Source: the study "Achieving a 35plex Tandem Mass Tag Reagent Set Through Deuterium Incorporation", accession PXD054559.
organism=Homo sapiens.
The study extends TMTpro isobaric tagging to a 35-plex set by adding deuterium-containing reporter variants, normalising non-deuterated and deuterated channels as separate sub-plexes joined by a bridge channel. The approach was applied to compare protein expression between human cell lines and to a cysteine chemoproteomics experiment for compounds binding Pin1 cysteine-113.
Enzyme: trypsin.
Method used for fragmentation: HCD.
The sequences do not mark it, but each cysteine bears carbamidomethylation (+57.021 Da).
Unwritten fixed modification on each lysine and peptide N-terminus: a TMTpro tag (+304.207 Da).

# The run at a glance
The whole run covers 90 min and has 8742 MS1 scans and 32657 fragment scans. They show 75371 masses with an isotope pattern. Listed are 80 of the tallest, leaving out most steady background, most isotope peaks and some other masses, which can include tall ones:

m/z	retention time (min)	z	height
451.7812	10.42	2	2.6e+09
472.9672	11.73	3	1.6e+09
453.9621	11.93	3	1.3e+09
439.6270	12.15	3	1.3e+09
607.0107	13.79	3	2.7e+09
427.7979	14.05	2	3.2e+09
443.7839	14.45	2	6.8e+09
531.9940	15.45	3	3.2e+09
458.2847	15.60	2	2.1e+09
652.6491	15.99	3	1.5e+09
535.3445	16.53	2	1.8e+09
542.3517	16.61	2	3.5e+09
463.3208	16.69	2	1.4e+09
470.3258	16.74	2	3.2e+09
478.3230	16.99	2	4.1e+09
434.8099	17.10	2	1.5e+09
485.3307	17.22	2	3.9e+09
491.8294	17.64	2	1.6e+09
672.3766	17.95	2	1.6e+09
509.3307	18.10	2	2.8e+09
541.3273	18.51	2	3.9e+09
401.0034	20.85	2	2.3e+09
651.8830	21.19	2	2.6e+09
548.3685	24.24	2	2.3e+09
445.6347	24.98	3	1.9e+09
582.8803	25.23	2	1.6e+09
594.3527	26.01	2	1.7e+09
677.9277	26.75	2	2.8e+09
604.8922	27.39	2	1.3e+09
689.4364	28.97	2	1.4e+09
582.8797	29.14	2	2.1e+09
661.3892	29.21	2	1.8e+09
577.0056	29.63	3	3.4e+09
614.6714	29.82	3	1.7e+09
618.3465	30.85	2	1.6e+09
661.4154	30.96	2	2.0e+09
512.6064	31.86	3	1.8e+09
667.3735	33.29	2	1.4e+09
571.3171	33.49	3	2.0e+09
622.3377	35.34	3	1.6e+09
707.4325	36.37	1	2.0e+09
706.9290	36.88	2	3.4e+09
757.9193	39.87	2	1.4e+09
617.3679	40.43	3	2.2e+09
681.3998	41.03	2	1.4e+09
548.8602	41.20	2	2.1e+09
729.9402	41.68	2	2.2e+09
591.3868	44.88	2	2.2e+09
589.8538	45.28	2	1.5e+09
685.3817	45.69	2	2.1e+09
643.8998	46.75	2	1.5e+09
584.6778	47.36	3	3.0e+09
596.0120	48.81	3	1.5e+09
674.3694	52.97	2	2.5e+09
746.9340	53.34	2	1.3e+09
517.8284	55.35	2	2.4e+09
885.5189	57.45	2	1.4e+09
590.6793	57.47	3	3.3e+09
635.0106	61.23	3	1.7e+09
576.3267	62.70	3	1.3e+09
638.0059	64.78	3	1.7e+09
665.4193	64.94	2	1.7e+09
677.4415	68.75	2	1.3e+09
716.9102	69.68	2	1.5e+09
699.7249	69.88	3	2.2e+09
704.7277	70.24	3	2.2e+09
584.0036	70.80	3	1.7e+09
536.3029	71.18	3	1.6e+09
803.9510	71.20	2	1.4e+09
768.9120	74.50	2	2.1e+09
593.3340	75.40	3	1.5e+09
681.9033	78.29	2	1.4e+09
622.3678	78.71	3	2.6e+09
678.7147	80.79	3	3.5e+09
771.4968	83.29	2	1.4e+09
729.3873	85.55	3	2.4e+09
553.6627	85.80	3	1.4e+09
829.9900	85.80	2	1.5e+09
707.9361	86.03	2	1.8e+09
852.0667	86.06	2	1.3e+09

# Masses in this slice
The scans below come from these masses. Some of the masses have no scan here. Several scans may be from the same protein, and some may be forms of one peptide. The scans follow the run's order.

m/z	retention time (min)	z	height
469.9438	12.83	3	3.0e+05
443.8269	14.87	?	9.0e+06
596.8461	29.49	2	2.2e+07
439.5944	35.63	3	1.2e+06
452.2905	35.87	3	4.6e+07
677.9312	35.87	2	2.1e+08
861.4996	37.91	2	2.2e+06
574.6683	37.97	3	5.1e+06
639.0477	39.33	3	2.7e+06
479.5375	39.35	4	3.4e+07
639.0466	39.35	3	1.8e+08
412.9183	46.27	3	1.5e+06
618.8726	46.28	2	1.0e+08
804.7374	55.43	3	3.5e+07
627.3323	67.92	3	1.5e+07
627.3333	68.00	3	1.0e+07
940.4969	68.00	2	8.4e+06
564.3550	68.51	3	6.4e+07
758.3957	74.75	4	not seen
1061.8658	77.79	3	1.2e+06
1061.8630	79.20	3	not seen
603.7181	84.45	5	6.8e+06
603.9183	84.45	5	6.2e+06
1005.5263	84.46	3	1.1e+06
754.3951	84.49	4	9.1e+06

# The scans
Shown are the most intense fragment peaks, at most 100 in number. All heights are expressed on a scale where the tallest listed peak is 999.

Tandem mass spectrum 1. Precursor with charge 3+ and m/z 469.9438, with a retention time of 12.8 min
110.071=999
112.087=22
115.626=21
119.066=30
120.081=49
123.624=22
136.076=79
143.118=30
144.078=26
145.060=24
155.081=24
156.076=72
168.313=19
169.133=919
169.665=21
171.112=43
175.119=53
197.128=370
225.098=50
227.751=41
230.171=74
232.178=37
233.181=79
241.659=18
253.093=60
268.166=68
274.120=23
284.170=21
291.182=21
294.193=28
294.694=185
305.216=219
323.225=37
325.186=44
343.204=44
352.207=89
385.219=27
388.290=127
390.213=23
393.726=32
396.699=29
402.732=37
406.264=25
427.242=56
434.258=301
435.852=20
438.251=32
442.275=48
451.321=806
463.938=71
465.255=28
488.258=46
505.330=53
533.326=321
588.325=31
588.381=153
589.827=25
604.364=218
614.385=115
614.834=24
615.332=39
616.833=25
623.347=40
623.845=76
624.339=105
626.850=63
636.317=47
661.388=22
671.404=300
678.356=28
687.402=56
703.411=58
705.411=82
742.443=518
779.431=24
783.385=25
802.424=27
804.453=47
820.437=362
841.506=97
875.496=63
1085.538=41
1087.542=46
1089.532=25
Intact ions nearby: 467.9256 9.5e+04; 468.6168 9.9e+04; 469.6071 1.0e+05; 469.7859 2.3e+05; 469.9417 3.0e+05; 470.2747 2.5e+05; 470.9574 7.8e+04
Proposed sequence: EVATDHK
Chance of being right: 0.90
From: Rho guanine nucleotide exchange factor 1 (ARHGEF1, Q92888)
Annotation:
| m/z | ion |
|---|---|
| 110.071 | imm. H |
| 143.118 | int VA-CO |
| 171.112 | int VA |
| 225.098 | int DH-CO |
| 253.093 | int DH |
| 294.694 | y2^2 |
| 305.216 | cleaved tag |
| 343.204 | y3-H2O^2 |
| 352.207 | y3^2 |
| 393.726 | y4-H2O^2 |
| 402.732 | y4^2 |
| 406.264 | a1 |
| 434.258 | b1 |
| 438.251 | y5^2 |
| 451.321 | y1 |
| 463.938 | prec-H2O^3 |
| 505.330 | a2 |
| 533.326 | b2 |
| 588.381 | y2 |
| 604.364 | b3 |
| 687.402 | b4-H2O |
| 703.411 | y3 |
| 705.411 | b4 |
| 802.424 | b5-H2O |
| 804.453 | y4 |
| 820.437 | b5 |
| 875.496 | y5 |

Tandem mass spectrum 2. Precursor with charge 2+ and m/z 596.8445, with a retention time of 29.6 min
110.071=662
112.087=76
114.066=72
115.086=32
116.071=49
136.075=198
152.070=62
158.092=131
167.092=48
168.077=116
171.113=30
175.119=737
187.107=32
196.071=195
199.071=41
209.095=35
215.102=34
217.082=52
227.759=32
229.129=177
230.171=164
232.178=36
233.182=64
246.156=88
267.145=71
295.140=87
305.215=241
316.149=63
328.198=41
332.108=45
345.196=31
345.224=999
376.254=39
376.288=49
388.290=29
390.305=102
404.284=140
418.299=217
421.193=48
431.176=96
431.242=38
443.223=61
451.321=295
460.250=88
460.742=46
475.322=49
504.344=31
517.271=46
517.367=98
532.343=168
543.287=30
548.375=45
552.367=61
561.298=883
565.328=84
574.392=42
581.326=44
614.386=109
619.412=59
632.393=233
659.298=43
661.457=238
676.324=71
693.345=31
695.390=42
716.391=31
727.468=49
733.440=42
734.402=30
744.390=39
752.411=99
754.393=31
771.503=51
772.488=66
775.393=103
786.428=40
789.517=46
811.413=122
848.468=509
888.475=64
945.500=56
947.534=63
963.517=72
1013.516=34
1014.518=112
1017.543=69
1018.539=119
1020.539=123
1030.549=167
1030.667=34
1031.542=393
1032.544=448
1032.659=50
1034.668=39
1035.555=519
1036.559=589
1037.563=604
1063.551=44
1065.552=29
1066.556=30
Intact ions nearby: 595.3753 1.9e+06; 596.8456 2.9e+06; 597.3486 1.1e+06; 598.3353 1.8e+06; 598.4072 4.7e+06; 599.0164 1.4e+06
Proposed sequence: LVDTDVAR
Chance of being right: 0.99
From: Exonuclease 1 (EXO1, Q9UQ84)
Annotation:
| m/z | ion |
|---|---|
| 112.087 | imm. R-NH3 |
| 158.092 | y1-NH3 |
| 175.119 | y1 |
| 229.129 | y2-NH3 |
| 246.156 | y2 |
| 305.215 | cleaved tag |
| 316.149 | int VDT |
| 328.198 | y3-NH3 |
| 332.108 | int DTD |
| 345.224 | y3 |
| 390.305 | a1 |
| 418.299 | b1 |
| 431.176 | int VDTD |
| 443.223 | y4-NH3 |
| 460.250 | y4 |
| 517.367 | b2 |
| 543.287 | y5-H2O |
| 561.298 | y5 |
| 614.386 | b3-H2O |
| 632.393 | b3 |
| 659.298 | y6-NH3 |
| 676.324 | y6 |
| 733.440 | b4 |
| 775.393 | y7 |
| 848.468 | b5 |
| 947.534 | b6 |

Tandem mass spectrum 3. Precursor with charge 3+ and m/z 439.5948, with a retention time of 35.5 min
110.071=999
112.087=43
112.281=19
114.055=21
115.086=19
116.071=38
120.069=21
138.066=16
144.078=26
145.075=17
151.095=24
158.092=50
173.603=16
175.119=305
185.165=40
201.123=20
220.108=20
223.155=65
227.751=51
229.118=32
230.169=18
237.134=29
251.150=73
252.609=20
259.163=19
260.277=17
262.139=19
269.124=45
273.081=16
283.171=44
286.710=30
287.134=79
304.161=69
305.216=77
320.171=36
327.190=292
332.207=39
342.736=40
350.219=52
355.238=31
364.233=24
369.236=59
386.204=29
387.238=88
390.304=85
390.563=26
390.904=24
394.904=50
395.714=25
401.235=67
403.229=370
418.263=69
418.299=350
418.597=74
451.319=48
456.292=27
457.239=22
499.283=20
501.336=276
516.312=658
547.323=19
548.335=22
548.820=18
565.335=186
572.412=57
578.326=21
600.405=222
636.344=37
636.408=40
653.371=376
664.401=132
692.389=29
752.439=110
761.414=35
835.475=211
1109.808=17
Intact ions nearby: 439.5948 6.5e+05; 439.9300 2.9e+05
Proposed sequence: LM[Oxidation]VHLVER
Chance of being right: 0.99
From: Serine/threonine-protein kinase 25 (STK25, O00506)
Annotation:
| m/z | ion |
|---|---|
| 110.071 | imm. H |
| 112.087 | imm. R-NH3 |
| 158.092 | y1-NH3 |
| 175.119 | y1 |
| 201.123 | int VE-CO |
| 223.155 | int HL-CO |
| 229.118 | int VE |
| 237.134 | int VH |
| 251.150 | int HL |
| 287.134 | y2-NH3 |
| 304.161 | y2 |
| 305.216 | cleaved tag |
| 327.190 | y5^2 |
| 350.219 | int VHL |
| 386.204 | y3-NH3 |
| 390.304 | a1 |
| 401.235 | b4^2 |
| 403.229 | y3 |
| 418.263 | prec-CH4SO^3 |
| 418.299 | b1 |
| 418.597 | prec-CH4SO^3+i |
| 499.283 | y4-NH3 |
| 501.336 | b2-CH4SO |
| 516.312 | y4 |
| 547.323 | b2-H2O |
| 565.335 | b2 |
| 600.405 | b3-CH4SO |
| 636.344 | y5-NH3 |
| 636.408 | a3 |
| 653.371 | y5 |
| 664.401 | b3 |
| 752.439 | y6 |
| 835.475 | y7-CH4SO |

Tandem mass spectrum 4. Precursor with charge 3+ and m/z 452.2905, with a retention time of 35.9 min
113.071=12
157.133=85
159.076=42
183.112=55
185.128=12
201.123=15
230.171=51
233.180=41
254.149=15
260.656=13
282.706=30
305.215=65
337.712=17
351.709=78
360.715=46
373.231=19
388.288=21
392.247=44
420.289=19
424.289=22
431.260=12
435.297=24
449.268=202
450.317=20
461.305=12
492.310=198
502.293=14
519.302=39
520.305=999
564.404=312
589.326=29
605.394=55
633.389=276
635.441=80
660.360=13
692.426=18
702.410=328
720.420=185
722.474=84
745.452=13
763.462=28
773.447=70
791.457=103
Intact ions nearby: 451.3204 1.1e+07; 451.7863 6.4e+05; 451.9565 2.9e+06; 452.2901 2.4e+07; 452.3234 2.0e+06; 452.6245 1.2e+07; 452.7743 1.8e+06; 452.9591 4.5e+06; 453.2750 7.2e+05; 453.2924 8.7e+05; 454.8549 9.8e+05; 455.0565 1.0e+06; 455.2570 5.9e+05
Proposed sequence: SGAISAIK
Chance of being right: 0.99
From: Negative elongation factor E (NELFE, P18615)
Annotation:
| m/z | ion |
|---|---|
| 157.133 | int AI-CO |
| 159.076 | int SA |
| 183.112 | int IS-H2O |
| 185.128 | int AI |
| 201.123 | int IS |
| 282.706 | y2^2 |
| 305.215 | cleaved tag |
| 392.247 | b1 |
| 431.260 | b2-H2O |
| 449.268 | b2 |
| 492.310 | a3 |
| 502.293 | b3-H2O |
| 520.305 | b3 |
| 564.404 | y2 |
| 605.394 | a4 |
| 633.389 | b4 |
| 635.441 | y3 |
| 692.426 | a5 |
| 702.410 | b5-H2O |
| 720.420 | b5 |
| 722.474 | y4 |
| 763.462 | a6 |
| 773.447 | b6-H2O |
| 791.457 | b6 |

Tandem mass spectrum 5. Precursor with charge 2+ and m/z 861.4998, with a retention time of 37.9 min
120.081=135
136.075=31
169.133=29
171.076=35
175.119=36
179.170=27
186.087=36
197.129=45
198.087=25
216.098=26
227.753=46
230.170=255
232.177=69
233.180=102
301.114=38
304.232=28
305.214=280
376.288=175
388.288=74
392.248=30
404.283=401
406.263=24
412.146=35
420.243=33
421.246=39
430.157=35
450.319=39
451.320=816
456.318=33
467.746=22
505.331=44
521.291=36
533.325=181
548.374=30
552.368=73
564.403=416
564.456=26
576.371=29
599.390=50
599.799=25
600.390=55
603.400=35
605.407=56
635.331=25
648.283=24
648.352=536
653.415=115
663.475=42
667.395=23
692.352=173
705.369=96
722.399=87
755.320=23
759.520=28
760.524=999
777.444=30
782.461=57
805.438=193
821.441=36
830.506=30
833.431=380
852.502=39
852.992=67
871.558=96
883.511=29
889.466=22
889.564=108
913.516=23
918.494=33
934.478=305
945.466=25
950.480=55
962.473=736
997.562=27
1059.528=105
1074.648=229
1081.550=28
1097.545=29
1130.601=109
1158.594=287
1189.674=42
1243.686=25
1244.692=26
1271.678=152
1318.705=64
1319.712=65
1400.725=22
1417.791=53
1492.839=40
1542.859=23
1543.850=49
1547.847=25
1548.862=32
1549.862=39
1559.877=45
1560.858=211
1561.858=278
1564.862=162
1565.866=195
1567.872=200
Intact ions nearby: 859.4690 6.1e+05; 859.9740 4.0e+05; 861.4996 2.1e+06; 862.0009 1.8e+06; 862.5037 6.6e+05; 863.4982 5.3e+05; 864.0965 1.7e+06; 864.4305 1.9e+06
Proposed sequence: VEN[Deamidated]GQEPVIK
Chance of being right: 0.99
From: Double-stranded RNA-specific adenosine deaminase (ADAR, P55265)
Annotation:
| m/z | ion |
|---|---|
| 169.133 | int PV-CO |
| 186.087 | int GQ |
| 197.129 | int PV |
| 301.114 | int N[Deamidated]GQ |
| 305.214 | cleaved tag |
| 376.288 | a1 |
| 404.283 | b1 |
| 430.157 | int EN[Deamidated]GQ |
| 451.320 | y1 |
| 505.331 | a2 |
| 533.325 | b2 |
| 564.403 | y2 |
| 648.352 | b3 |
| 663.475 | y3 |
| 705.369 | b4 |
| 760.524 | y4 |
| 805.438 | a5 |
| 833.431 | b5 |
| 852.992 | prec-NH3^2 |
| 871.558 | y5-H2O |
| 889.564 | y5 |
| 934.478 | a6 |
| 962.473 | b6 |
| 1059.528 | b7 |
| 1074.648 | y7 |
| 1130.601 | a8 |
| 1158.594 | b8 |
| 1189.674 | y8 |
| 1243.686 | a9 |
| 1244.692 | a9+i |
| 1271.678 | b9 |
| 1318.705 | y9 |
| 1319.712 | y9+i |

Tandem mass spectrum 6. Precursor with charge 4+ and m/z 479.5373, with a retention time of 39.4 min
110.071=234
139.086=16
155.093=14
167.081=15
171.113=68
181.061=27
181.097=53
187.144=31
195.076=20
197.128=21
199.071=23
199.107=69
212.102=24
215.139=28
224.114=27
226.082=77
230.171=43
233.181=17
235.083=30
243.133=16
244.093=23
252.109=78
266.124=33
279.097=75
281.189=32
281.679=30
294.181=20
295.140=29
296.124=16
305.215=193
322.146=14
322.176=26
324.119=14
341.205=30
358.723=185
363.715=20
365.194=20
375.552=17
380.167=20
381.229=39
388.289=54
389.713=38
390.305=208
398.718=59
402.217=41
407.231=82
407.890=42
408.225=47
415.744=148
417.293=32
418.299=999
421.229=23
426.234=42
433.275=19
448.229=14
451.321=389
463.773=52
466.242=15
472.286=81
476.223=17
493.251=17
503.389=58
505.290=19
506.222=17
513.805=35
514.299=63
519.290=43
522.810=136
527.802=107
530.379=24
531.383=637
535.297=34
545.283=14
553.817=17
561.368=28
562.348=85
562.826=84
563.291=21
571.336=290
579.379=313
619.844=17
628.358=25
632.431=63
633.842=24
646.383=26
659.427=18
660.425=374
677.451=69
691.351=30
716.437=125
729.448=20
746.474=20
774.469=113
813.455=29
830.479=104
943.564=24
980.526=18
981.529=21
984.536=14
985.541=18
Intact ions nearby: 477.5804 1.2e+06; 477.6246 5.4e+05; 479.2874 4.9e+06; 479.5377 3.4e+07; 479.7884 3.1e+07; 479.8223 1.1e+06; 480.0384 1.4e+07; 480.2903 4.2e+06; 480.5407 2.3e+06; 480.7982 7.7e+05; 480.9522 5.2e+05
Proposed sequence: LLENPTINHQK
Chance of being right: 0.99
From: Condensin complex subunit 1 (NCAPD2, Q15021)
Annotation:
| m/z | ion |
|---|---|
| 110.071 | imm. H |
| 171.113 | int PT-CO |
| 181.097 | int PT-H2O |
| 187.144 | int TI-CO |
| 197.128 | int TI-H2O |
| 199.107 | int PT |
| 212.102 | int NP |
| 215.139 | int TI |
| 224.114 | int NH-CO |
| 226.082 | int EN-H2O |
| 243.133 | int LE |
| 244.093 | int EN |
| 252.109 | int NH |
| 266.124 | int HQ |
| 281.679 | y2-NH3^2 |
| 305.215 | cleaved tag |
| 358.723 | y3^2 |
| 365.194 | int INH |
| 380.167 | int NHQ |
| 381.229 | y7^3 |
| 390.305 | a1 |
| 407.231 | y4-NH3^2 |
| 415.744 | y4^2 |
| 418.299 | b1 |
| 426.234 | int NPTI |
| 451.321 | y1 |
| 463.773 | y5-NH3^2 |
| 466.242 | int TINH |
| 472.286 | y5^2 |
| 493.251 | int INHQ |
| 503.389 | a2 |
| 513.805 | y6-H2O^2 |
| 514.299 | y6-NH3^2 |
| 522.810 | y6^2 |
| 531.383 | b2 |
| 561.368 | y2-H2O |
| 562.348 | y2-NH3 |
| 562.826 | y7-NH3^2 |
| 563.291 | int PTINH |
| 571.336 | y7^2 |
| 579.379 | y2 |
| 619.844 | y8-NH3^2 |
| 628.358 | y8^2 |
| 632.431 | a3 |
| 660.425 | b3 |
| 691.351 | int PTINHQ |
| 716.437 | y3 |
| 746.474 | a4 |
| 774.469 | b4 |
| 813.455 | y4-NH3 |
| 830.479 | y4 |
| 943.564 | y5 |

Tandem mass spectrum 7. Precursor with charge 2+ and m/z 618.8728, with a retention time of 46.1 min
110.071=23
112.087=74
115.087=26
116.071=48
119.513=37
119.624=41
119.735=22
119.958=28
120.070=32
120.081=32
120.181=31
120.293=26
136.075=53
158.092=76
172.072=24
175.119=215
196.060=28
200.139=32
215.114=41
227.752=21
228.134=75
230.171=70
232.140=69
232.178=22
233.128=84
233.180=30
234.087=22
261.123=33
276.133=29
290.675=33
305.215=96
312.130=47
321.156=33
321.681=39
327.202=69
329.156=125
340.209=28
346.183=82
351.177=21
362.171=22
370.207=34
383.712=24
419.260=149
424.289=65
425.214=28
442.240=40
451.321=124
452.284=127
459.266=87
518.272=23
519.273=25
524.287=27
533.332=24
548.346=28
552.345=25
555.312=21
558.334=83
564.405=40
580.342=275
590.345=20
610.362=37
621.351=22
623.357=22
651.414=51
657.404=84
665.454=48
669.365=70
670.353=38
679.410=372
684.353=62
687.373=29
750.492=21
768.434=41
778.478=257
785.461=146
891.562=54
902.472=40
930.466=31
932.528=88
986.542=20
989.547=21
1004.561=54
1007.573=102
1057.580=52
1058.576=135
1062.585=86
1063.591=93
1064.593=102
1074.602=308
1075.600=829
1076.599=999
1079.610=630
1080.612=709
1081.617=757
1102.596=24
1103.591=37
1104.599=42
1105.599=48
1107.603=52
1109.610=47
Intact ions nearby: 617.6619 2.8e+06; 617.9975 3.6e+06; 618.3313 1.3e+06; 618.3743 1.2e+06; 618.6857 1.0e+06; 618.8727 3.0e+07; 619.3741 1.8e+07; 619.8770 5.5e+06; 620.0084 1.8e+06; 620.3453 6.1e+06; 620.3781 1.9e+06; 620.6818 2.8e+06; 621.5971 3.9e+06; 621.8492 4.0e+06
Proposed sequence: FQVVINGR
Chance of being right: 0.99
From: Double-stranded RNA-specific adenosine deaminase (ADAR, P55265)
Annotation:
| m/z | ion |
|---|---|
| 112.087 | imm. R-NH3 |
| 120.081 | imm. F |
| 158.092 | y1-NH3 |
| 175.119 | y1 |
| 215.114 | y2-NH3 |
| 232.140 | y2 |
| 305.215 | cleaved tag |
| 327.202 | int QVV |
| 329.156 | y3-NH3 |
| 346.183 | y3 |
| 424.289 | a1 |
| 442.240 | y4-NH3 |
| 452.284 | b1 |
| 459.266 | y4 |
| 552.345 | a2 |
| 558.334 | y5 |
| 580.342 | b2 |
| 610.362 | prec-NH3^2 |
| 651.414 | a3 |
| 657.404 | y6 |
| 679.410 | b3 |
| 768.434 | y7-NH3 |
| 778.478 | b4 |
| 785.461 | y7 |
| 891.562 | b5 |

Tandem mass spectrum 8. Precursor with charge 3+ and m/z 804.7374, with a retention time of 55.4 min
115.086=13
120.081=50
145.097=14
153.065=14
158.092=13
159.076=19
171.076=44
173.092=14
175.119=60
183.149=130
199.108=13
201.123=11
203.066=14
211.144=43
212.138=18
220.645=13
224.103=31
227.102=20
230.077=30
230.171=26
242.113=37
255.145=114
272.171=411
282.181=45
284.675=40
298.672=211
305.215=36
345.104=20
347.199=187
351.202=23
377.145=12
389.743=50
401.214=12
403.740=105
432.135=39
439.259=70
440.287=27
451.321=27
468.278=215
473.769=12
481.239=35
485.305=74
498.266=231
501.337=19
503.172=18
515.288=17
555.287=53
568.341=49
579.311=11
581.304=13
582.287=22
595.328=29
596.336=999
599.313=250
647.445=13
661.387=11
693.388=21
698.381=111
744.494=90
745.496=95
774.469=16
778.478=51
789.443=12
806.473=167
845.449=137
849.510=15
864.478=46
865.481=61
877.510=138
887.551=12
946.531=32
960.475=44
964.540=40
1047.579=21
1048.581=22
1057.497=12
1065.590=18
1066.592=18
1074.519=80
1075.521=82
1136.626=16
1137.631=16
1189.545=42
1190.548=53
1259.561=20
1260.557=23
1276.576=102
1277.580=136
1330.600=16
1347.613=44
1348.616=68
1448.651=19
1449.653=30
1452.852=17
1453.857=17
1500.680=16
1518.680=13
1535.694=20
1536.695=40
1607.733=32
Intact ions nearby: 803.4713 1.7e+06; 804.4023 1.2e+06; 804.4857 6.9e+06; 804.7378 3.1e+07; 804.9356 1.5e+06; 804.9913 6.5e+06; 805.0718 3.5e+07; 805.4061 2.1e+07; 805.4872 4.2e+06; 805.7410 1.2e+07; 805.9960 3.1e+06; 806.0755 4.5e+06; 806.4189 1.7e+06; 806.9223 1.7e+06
Proposed sequence: YQPLASTASDNDFVTPEPR
Chance of being right: 0.99
From: Condensin complex subunit 1 (NCAPD2, Q15021)
Annotation:
| m/z | ion |
|---|---|
| 120.081 | imm. F |
| 145.097 | int TA-CO |
| 158.092 | y1-NH3 |
| 159.076 | int AS |
| 173.092 | int TA |
| 175.119 | y1 |
| 183.149 | int PL-CO |
| 199.108 | int TP |
| 201.123 | int VT |
| 203.066 | int SD |
| 211.144 | int PL |
| 227.102 | int PE |
| 230.077 | int DN |
| 255.145 | y2-NH3 |
| 272.171 | y2 |
| 282.181 | int PLA |
| 305.215 | cleaved tag |
| 345.104 | int DND |
| 377.145 | int NDF |
| 401.214 | y3 |
| 432.135 | int SDND |
| 440.287 | a1 |
| 468.278 | b1 |
| 481.239 | y4-NH3 |
| 498.266 | y4 |
| 568.341 | a2 |
| 579.311 | b2-NH3 |
| 581.304 | y5-H2O |
| 582.287 | y5-NH3 |
| 596.336 | b2 |
| 599.313 | y5 |
| 693.388 | b3 |
| 698.381 | y6 |
| 778.478 | a4 |
| 789.443 | b4-NH3 |
| 806.473 | b4 |
| 845.449 | y7 |
| 849.510 | a5 |
| 877.510 | b5 |
| 946.531 | b6-H2O |
| 960.475 | y8 |
| 964.540 | b6 |
| 1047.579 | b7-H2O |
| 1048.581 | b7-H2O+i |
| 1057.497 | y9-NH3 |
| 1065.590 | b7 |
| 1066.592 | b7+i |
| 1074.519 | y9 |
| 1075.521 | y9+i |
| 1136.626 | b8 |
| 1137.631 | b8+i |
| 1189.545 | y10 |
| 1190.548 | y10+i |
| 1259.561 | y11-NH3 |
| 1260.557 | y11-NH3+i |
| 1276.576 | y11 |
| 1277.580 | y11+i |
| 1330.600 | y12-NH3 |
| 1347.613 | y12 |
| 1348.616 | y12+i |
| 1448.651 | y13 |
| 1449.653 | y13+i |
| 1518.680 | y14-NH3 |
| 1535.694 | y14 |

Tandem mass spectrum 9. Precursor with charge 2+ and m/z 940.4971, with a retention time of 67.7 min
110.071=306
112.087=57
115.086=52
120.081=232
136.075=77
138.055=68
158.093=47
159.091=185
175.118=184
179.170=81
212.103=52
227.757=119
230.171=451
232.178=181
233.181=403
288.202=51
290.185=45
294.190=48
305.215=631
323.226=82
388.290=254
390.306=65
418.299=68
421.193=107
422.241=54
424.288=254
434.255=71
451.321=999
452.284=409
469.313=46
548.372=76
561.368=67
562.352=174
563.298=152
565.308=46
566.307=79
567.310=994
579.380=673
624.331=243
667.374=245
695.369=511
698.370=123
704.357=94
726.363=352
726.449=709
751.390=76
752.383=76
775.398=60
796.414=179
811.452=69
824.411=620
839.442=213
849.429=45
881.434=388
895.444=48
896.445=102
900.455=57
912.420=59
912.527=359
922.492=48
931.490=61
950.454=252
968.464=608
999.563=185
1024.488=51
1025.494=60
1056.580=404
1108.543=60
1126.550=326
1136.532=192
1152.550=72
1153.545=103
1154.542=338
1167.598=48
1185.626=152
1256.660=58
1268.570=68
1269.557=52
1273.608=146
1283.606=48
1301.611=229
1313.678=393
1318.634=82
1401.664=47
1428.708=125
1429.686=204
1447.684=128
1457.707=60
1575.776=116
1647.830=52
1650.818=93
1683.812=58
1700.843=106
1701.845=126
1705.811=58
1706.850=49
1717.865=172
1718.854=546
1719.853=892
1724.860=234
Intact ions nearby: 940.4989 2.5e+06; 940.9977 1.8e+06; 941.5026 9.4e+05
Proposed sequence: FDGAEGSWFQK
Chance of being right: 0.99
From: Rho guanine nucleotide exchange factor 1 (ARHGEF1, Q92888)
Annotation:
| m/z | ion |
|---|---|
| 120.081 | imm. F |
| 159.091 | imm. W |
| 305.215 | cleaved tag |
| 424.288 | a1 |
| 451.321 | y1 |
| 452.284 | b1 |
| 561.368 | y2-H2O |
| 562.352 | y2-NH3 |
| 567.310 | b2 |
| 579.380 | y2 |
| 624.331 | b3 |
| 667.374 | a4 |
| 695.369 | b4 |
| 726.449 | y3 |
| 796.414 | a5 |
| 824.411 | b5 |
| 881.434 | b6 |
| 912.527 | y4 |
| 931.490 | prec-H2O^2 |
| 950.454 | b7-H2O |
| 968.464 | b7 |
| 999.563 | y5 |
| 1056.580 | y6 |
| 1126.550 | a8 |
| 1136.532 | b8-H2O |
| 1154.542 | b8 |
| 1185.626 | y7 |
| 1256.660 | y8 |
| 1283.606 | b9-H2O |
| 1301.611 | b9 |
| 1313.678 | y9 |
| 1428.708 | y10 |

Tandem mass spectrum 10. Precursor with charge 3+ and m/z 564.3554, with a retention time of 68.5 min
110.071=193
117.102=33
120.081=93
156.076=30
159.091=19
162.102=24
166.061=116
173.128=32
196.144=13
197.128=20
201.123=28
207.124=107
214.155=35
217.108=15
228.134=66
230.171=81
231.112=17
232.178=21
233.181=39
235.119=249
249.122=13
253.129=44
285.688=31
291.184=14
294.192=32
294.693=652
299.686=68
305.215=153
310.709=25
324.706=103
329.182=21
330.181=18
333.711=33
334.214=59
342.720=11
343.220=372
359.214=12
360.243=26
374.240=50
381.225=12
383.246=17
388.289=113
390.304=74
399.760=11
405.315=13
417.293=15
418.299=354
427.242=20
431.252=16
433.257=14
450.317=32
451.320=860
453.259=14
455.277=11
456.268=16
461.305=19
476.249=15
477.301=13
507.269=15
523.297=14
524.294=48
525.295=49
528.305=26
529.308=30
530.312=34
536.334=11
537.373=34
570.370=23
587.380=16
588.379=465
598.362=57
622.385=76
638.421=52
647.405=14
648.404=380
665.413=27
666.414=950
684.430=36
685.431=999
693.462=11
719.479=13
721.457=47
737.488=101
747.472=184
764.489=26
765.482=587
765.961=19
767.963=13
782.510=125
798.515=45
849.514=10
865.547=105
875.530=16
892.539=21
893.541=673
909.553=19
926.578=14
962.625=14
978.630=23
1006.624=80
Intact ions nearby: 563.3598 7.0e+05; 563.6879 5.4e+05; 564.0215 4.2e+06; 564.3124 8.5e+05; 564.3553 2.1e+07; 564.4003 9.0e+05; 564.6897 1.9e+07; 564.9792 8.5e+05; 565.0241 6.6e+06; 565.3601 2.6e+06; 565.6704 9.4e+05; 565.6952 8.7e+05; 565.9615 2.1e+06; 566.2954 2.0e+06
Proposed sequence: LFTVQIPHK
Chance of being right: 0.99
From: Guanine nucleotide-exchange factor SEC12 (PREB, Q9HCU5)
Annotation:
| m/z | ion |
|---|---|
| 110.071 | imm. H |
| 120.081 | imm. F |
| 173.128 | int TV-CO |
| 201.123 | int TV |
| 207.124 | int PH-CO |
| 228.134 | int VQ |
| 231.112 | int FT-H2O |
| 235.119 | int PH |
| 249.122 | int FT |
| 294.693 | y2^2 |
| 305.215 | cleaved tag |
| 329.182 | int TVQ |
| 343.220 | y3^2 |
| 390.304 | a1 |
| 399.760 | y4^2 |
| 418.299 | b1 |
| 451.320 | y1 |
| 455.277 | y5-NH3^2 |
| 476.249 | int FTVQ |
| 537.373 | a2 |
| 570.370 | y2-H2O |
| 588.379 | y2 |
| 638.421 | a3 |
| 648.404 | b3-H2O |
| 666.414 | b3 |
| 685.431 | y3 |
| 737.488 | a4 |
| 747.472 | b4-H2O |
| 765.482 | b4 |
| 798.515 | y4 |
| 865.547 | a5 |
| 875.530 | b5-H2O |
| 893.541 | b5 |
| 909.553 | y5-NH3 |
| 926.578 | y5 |
| 978.630 | a6 |
| 1006.624 | b6 |

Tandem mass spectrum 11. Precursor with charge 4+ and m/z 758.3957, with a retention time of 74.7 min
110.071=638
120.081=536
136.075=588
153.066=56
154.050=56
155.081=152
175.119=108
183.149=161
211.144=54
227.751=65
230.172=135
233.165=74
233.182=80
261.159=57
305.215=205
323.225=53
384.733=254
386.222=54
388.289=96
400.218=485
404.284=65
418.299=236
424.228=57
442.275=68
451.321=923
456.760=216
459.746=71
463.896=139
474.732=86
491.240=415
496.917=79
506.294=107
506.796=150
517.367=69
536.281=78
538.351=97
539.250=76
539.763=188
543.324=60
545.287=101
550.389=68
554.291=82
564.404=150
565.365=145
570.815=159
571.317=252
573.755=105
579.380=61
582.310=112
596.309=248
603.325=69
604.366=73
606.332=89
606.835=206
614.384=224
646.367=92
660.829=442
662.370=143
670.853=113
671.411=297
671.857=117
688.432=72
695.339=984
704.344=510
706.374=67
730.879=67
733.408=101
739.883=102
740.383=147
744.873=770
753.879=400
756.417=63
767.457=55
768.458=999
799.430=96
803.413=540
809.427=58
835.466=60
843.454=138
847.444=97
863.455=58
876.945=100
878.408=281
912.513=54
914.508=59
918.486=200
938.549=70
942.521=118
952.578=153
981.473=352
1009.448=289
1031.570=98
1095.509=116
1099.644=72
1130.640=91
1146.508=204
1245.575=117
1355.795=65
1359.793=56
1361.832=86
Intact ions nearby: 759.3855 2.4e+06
Proposed sequence: HTHEGDPLESVVFIYSM[Oxidation]PGYK
Chance of being right: 0.99
From: Twinfilin-2 (TWF2, Q6IBS0)
Annotation:
| m/z | ion |
|---|---|
| 110.071 | imm. H |
| 120.081 | imm. F |
| 136.075 | imm. Y |
| 155.081 | int PG |
| 183.149 | int PL-CO |
| 211.144 | int PL |
| 233.165 | int FI-CO |
| 261.159 | int FI |
| 305.215 | cleaved tag |
| 384.733 | y4^2 |
| 442.275 | b1 |
| 451.321 | y1 |
| 491.240 | b6^2 |
| 539.763 | b7^2 |
| 543.324 | b2 |
| 596.309 | b8^2 |
| 614.384 | y2 |
| 660.829 | b9^2 |
| 662.370 | b3-H2O |
| 671.411 | y3 |
| 695.339 | b10-H2O^2 |
| 704.344 | b10^2 |
| 744.873 | b11-H2O^2 |
| 753.879 | b11^2 |
| 768.458 | y4 |
| 803.413 | b12^2 |
| 809.427 | b4 |
| 847.444 | y12-NH3^2 |
| 876.945 | b13^2 |
| 981.473 | b6 |

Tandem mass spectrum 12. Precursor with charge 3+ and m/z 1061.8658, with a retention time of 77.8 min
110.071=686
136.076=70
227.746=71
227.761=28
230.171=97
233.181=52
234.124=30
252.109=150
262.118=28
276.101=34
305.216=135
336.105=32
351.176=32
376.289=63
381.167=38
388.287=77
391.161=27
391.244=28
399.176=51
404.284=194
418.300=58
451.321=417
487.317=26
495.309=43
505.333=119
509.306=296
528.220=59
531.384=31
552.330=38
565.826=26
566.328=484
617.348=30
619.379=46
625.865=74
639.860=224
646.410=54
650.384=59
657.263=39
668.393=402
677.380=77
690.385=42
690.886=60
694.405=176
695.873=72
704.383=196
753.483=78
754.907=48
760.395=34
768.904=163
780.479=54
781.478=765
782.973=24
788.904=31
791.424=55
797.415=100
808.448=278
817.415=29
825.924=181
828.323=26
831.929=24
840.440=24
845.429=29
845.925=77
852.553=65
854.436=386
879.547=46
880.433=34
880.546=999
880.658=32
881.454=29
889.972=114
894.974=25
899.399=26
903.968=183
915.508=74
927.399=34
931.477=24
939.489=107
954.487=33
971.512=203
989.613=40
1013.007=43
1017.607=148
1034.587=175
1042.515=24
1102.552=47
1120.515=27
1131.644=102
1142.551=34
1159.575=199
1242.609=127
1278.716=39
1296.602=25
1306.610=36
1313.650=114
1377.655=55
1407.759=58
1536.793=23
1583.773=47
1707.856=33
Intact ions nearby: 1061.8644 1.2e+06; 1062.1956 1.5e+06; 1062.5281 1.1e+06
Proposed sequence: VTYLVHNFEEGGGVAM[Oxidation]GMYNQDK
Chance of being right: 0.99
From: Isocitrate dehydrogenase [NADP] cytoplasmic (IDH1, O75874)
Annotation:
| m/z | ion |
|---|---|
| 110.071 | imm. H |
| 136.076 | imm. Y |
| 234.124 | int NF-CO |
| 252.109 | int HN |
| 262.118 | int NF |
| 276.101 | int AM[Oxidation]G |
| 305.216 | cleaved tag |
| 336.105 | int M[Oxidation]GM |
| 351.176 | int VHN |
| 376.289 | a1 |
| 391.161 | int NFE |
| 399.176 | int HNF |
| 404.284 | b1 |
| 451.321 | y1 |
| 487.317 | b2-H2O |
| 505.333 | b2 |
| 509.306 | b6^2 |
| 528.220 | int HNFE |
| 566.328 | b7^2 |
| 639.860 | b8^2 |
| 650.384 | b3-H2O |
| 668.393 | b3 |
| 677.380 | y3-NH3 |
| 694.405 | y3 |
| 695.873 | b9-NH3^2 |
| 704.383 | b9^2 |
| 753.483 | a4 |
| 760.395 | b10-NH3^2 |
| 768.904 | b10^2 |
| 781.478 | b4 |
| 788.904 | b11-NH3^2 |
| 791.424 | y4-NH3 |
| 797.415 | b11^2 |
| 808.448 | y4 |
| 817.415 | b12-NH3^2 |
| 825.924 | b12^2 |
| 845.429 | b13-H2O^2 |
| 845.925 | b13-NH3^2 |
| 852.553 | a5 |
| 854.436 | b13^2 |
| 880.546 | b5 |
| 894.974 | b14-H2O^2 |
| 903.968 | b14^2 |
| 939.489 | b15^2 |
| 954.487 | y5-NH3 |
| 971.512 | y5 |
| 989.613 | a6 |
| 1013.007 | b16^2 |
| 1017.607 | b6 |
| 1102.552 | y6 |
| 1131.644 | b7 |
| 1142.551 | y7-NH3 |
| 1159.575 | y7 |
| 1242.609 | y8-CH4SO |
| 1278.716 | b8 |
| 1306.610 | y8 |
| 1313.650 | y9-CH4SO |
| 1377.655 | y9 |
| 1407.759 | b9 |
| 1536.793 | b10 |
| 1583.773 | y13-CH4SO |
| 1707.856 | b13 |

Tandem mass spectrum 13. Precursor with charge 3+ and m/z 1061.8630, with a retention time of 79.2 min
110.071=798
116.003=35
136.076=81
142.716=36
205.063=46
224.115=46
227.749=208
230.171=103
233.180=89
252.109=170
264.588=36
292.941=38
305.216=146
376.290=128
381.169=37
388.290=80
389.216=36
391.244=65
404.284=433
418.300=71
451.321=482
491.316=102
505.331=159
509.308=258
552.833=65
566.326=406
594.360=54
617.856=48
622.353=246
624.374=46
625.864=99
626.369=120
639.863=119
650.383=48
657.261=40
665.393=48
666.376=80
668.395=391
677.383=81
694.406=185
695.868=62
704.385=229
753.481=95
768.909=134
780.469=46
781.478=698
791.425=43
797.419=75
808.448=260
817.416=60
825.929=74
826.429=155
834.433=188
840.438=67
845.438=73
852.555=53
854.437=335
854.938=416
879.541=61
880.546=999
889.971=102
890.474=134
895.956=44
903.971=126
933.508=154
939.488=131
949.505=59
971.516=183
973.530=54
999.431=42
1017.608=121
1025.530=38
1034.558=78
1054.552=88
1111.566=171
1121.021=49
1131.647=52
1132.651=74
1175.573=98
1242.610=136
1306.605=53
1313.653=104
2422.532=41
Same precursor as scan 12. A modification may sit on another residue here, which would move the fragments between the two sites. Shared peaks include scan 12's b13^2, b14^2, b15^2, y1, y3, y4, y5 and y8.
Proposed sequence: VTYLVHNFEEGGGVAMGM[Oxidation]YNQDK
Chance of being right: 0.95
From: Isocitrate dehydrogenase [NADP] cytoplasmic (IDH1, O75874)
Annotation:
| m/z | ion |
|---|---|
| 110.071 | imm. H |
| 136.076 | imm. Y |
| 205.063 | int GM[Oxidation] |
| 224.115 | int HN-CO |
| 252.109 | int HN |
| 305.216 | cleaved tag |
| 376.290 | a1 |
| 404.284 | b1 |
| 451.321 | y1 |
| 505.331 | b2 |
| 509.308 | b6^2 |
| 566.326 | b7^2 |
| 639.863 | b8^2 |
| 650.383 | b3-H2O |
| 668.395 | b3 |
| 677.383 | y3-NH3 |
| 694.406 | y3 |
| 695.868 | b9-NH3^2 |
| 704.385 | b9^2 |
| 753.481 | a4 |
| 768.909 | b10^2 |
| 781.478 | b4 |
| 791.425 | y4-NH3 |
| 797.419 | b11^2 |
| 808.448 | y4 |
| 817.416 | b12-NH3^2 |
| 825.929 | b12^2 |
| 845.438 | b13-H2O^2 |
| 852.555 | a5 |
| 854.437 | b13^2 |
| 854.938 | b13^2+i |
| 880.546 | b5 |
| 903.971 | b14^2 |
| 939.488 | b15^2 |
| 971.516 | y5 |
| 1017.608 | b6 |
| 1054.552 | y6-CH4SO |
| 1111.566 | y7-CH4SO |
| 1131.647 | b7 |
| 1175.573 | y7 |
| 1242.610 | y8-CH4SO |
| 1306.605 | y8 |
| 1313.653 | y9-CH4SO |

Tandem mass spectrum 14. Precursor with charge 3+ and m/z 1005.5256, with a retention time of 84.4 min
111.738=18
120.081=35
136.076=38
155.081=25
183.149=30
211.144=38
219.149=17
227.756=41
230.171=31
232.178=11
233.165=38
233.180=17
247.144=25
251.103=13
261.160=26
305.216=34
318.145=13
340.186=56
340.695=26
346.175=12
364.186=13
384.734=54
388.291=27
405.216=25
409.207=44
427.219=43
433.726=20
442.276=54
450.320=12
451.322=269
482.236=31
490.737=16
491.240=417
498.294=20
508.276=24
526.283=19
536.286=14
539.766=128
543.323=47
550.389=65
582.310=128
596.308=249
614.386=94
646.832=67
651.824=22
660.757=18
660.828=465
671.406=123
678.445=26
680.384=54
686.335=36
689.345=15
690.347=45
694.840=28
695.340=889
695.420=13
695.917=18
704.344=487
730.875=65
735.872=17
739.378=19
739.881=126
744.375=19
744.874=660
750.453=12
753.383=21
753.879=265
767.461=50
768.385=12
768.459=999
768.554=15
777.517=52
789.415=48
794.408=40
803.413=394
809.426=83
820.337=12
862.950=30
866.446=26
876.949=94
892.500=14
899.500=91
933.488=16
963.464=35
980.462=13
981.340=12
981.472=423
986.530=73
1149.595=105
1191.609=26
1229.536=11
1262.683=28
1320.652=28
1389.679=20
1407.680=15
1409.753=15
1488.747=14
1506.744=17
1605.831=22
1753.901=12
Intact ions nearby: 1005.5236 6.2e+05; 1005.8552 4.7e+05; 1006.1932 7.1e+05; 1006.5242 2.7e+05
Against scan 11, the neutral mass is about 16.00 Da lighter. Recurring here: scan 11's b11^2, b12^2, b13^2, y1, y2, y3, y4 and y4^2.
Proposed sequence: HTHEGDPLESVVFIYSMPGYK
Chance of being right: 0.99
From: Twinfilin-2 (TWF2, Q6IBS0)
Annotation:
| m/z | ion |
|---|---|
| 120.081 | imm. F |
| 136.076 | imm. Y |
| 155.081 | int PG |
| 183.149 | int PL-CO |
| 211.144 | int PL |
| 219.149 | int VF-CO |
| 233.165 | int FI-CO |
| 247.144 | int VF |
| 251.103 | int YS |
| 261.160 | int FI |
| 305.216 | cleaved tag |
| 318.145 | int PGY |
| 340.186 | int PLE |
| 340.695 | b3^2 |
| 346.175 | int IYS-H2O |
| 364.186 | int IYS |
| 384.734 | y4^2 |
| 405.216 | b4^2 |
| 427.219 | int PLES |
| 433.726 | b5^2 |
| 442.276 | b1 |
| 451.322 | y1 |
| 482.236 | b6-H2O^2 |
| 491.240 | b6^2 |
| 539.766 | b7^2 |
| 543.323 | b2 |
| 596.308 | b8^2 |
| 614.386 | y2 |
| 651.824 | b9-H2O^2 |
| 660.828 | b9^2 |
| 671.406 | y3 |
| 680.384 | b3 |
| 695.340 | b10-H2O^2 |
| 704.344 | b10^2 |
| 744.874 | b11-H2O^2 |
| 750.453 | y4-H2O |
| 753.879 | b11^2 |
| 768.459 | y4 |
| 794.408 | b12-H2O^2 |
| 803.413 | b12^2 |
| 809.426 | b4 |
| 866.446 | b5 |
| 876.949 | b13^2 |
| 899.500 | y5 |
| 933.488 | b14^2 |
| 963.464 | b6-H2O |
| 981.472 | b6 |
| 986.530 | y6 |
| 1149.595 | y7 |
| 1191.609 | b8 |
| 1262.683 | y8 |
| 1320.652 | b9 |
| 1389.679 | b10-H2O |
| 1407.680 | b10 |
| 1409.753 | y9 |
| 1488.747 | b11-H2O |
| 1506.744 | b11 |
| 1605.831 | b12 |

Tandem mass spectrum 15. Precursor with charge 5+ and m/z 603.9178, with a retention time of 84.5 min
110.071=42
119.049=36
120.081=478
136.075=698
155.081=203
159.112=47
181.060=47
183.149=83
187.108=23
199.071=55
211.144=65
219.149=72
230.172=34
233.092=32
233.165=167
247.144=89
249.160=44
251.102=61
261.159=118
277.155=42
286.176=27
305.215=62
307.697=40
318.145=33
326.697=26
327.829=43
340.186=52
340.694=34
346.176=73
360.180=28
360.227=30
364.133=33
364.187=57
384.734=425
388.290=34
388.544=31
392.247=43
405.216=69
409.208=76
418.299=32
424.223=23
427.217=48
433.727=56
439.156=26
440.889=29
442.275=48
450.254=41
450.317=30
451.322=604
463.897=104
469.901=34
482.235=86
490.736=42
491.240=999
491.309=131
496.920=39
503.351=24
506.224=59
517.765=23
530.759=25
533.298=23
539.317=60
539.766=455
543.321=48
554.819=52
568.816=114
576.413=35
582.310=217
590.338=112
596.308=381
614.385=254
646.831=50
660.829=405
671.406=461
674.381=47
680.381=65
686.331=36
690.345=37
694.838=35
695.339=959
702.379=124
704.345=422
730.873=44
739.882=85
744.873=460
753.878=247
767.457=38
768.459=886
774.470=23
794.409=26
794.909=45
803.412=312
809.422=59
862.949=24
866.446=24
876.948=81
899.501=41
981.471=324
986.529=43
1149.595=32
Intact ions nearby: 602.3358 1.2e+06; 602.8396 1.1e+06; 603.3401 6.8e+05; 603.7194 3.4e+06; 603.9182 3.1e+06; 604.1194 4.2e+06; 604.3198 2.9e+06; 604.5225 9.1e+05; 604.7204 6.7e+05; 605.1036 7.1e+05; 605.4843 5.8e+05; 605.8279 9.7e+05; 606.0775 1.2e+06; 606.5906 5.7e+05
Proposed sequence: HTHEGDPLESVVFIYSMPGYK selected as M+1
Chance of being right: 0.99
From: Twinfilin-2 (TWF2, Q6IBS0)
Annotation:
| m/z | ion |
|---|---|
| 110.071 | imm. H |
| 120.081 | imm. F |
| 136.075 | imm. Y |
| 155.081 | int PG |
| 159.112 | int SV-CO |
| 183.149 | int PL-CO |
| 187.108 | int SV |
| 211.144 | int PL |
| 219.149 | int VF-CO |
| 233.092 | int YS-H2O |
| 233.165 | int FI-CO |
| 247.144 | int VF |
| 249.160 | int IY-CO |
| 251.102 | int YS |
| 261.159 | int FI |
| 277.155 | int IY |
| 286.176 | int SVV |
| 305.215 | cleaved tag |
| 307.697 | y2^2 |
| 318.145 | int PGY |
| 327.829 | b6^3 |
| 340.186 | int PLE |
| 340.694 | b3^2 |
| 346.176 | int IYS-H2O |
| 360.180 | b7^3 |
| 360.227 | int VFI |
| 364.187 | int IYS |
| 384.734 | y4^2 |
| 405.216 | b4^2 |
| 424.223 | int FIY |
| 427.217 | int PLES |
| 433.727 | b5^2 |
| 439.156 | int HEGD |
| 440.889 | b9^3 |
| 442.275 | b1 |
| 450.254 | y5^2 |
| 451.322 | y1 |
| 469.901 | b10^3 |
| 482.235 | b6-H2O^2 |
| 491.240 | b6^2 |
| 530.759 | b7-H2O^2 |
| 539.766 | b7^2 |
| 543.321 | b2 |
| 596.308 | b8^2 |
| 614.385 | y2 |
| 660.829 | b9^2 |
| 671.406 | y3 |
| 680.381 | b3 |
| 695.339 | b10-H2O^2 |
| 704.345 | b10^2 |
| 744.873 | b11-H2O^2 |
| 753.878 | b11^2 |
| 768.459 | y4 |
| 794.409 | b12-H2O^2 |
| 794.909 | b12-H2O^2+i |
| 803.412 | b12^2 |
| 809.422 | b4 |
| 866.446 | b5 |
| 876.948 | b13^2 |
| 899.501 | y5 |
| 981.471 | b6 |
| 986.529 | y6 |
| 1149.595 | y7 |

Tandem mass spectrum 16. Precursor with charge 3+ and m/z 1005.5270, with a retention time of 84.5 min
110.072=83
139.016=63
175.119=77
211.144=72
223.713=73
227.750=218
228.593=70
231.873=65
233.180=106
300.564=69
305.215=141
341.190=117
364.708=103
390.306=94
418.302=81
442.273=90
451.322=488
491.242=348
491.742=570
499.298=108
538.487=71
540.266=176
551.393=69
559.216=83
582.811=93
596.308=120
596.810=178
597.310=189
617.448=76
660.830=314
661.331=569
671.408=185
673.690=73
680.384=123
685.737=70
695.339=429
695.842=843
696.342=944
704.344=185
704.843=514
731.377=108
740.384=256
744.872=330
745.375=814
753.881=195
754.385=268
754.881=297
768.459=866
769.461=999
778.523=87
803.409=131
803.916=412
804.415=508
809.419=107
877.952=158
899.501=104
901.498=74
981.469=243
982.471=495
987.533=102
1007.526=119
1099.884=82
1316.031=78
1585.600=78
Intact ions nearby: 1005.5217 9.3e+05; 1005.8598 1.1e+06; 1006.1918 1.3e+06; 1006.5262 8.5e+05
Same precursor as scan 14 and at about the same time. Shared peaks include scan 14's b9^2, b10^2, b11^2, b12^2, y1, y3, y4 and y5.
Proposed sequence: HTHEGDPLESVVFIYSMPGYK
Chance of being right: 0.99
From: Twinfilin-2 (TWF2, Q6IBS0)
Annotation:
| m/z | ion |
|---|---|
| 110.072 | imm. H |
| 305.215 | cleaved tag |
| 442.273 | b1 |
| 451.322 | y1 |
| 491.242 | b6^2 |
| 596.308 | b8^2 |
| 660.830 | b9^2 |
| 671.408 | y3 |
| 680.384 | b3 |
| 695.339 | b10-H2O^2 |
| 704.344 | b10^2 |
| 744.872 | b11-H2O^2 |
| 753.881 | b11^2 |
| 754.385 | b11^2+i |
| 754.881 | b11^2+2i |
| 768.459 | y4 |
| 803.409 | b12^2 |
| 809.419 | b4 |
| 899.501 | y5 |
| 981.469 | b6 |

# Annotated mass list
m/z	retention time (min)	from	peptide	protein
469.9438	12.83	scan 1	EVATDHK	ARHGEF1
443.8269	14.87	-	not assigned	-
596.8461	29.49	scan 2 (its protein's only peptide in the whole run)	LVDTDVAR	EXO1 (rests on one peptide)
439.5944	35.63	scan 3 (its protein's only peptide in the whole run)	LM[Oxidation]VHLVER	STK25 (rests on one peptide)
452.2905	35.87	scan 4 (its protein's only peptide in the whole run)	SGAISAIK	NELFE (rests on one peptide)
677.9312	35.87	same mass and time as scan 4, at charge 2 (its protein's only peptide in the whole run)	SGAISAIK	NELFE (rests on one peptide)
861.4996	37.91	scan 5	VEN[Deamidated]GQEPVIK	ADAR
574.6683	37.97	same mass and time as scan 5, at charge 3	VEN[Deamidated]GQEPVIK	ADAR
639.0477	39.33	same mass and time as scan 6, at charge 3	LLENPTINHQK	NCAPD2
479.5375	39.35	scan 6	LLENPTINHQK	NCAPD2
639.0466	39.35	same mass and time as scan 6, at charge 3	LLENPTINHQK	NCAPD2
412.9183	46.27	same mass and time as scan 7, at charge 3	FQVVINGR	ADAR
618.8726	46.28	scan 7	FQVVINGR	ADAR
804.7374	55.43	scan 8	YQPLASTASDNDFVTPEPR	NCAPD2
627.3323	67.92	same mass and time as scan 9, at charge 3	FDGAEGSWFQK	ARHGEF1
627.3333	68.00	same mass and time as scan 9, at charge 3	FDGAEGSWFQK	ARHGEF1
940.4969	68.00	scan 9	FDGAEGSWFQK	ARHGEF1
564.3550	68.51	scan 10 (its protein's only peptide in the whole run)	LFTVQIPHK	PREB (rests on one peptide)
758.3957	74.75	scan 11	HTHEGDPLESVVFIYSM[Oxidation]PGYK	TWF2
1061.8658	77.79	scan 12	VTYLVHNFEEGGGVAM[Oxidation]GMYNQDK	IDH1
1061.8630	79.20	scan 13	VTYLVHNFEEGGGVAMGM[Oxidation]YNQDK	IDH1
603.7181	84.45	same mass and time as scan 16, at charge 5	HTHEGDPLESVVFIYSMPGYK	TWF2
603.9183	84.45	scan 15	HTHEGDPLESVVFIYSMPGYK selected as M+1	TWF2
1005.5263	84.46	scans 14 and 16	HTHEGDPLESVVFIYSMPGYK	TWF2
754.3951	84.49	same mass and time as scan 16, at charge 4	HTHEGDPLESVVFIYSMPGYK	TWF2

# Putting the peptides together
- Scans 1 and 9: 2 peptides of Rho guanine nucleotide exchange factor 1 (ARHGEF1, Q92888). These scans cover residues 500-510 and 717-723 of its 912 residues.
- Scans 5 and 7: 2 peptides of Double-stranded RNA-specific adenosine deaminase (ADAR, P55265). These scans cover residues 409-418 and 537-544 of its 1226 residues.
- Scans 6 and 8: 2 peptides of Condensin complex subunit 1 (NCAPD2, Q15021). These scans cover residues 205-215 and 1325-1343 of its 1401 residues.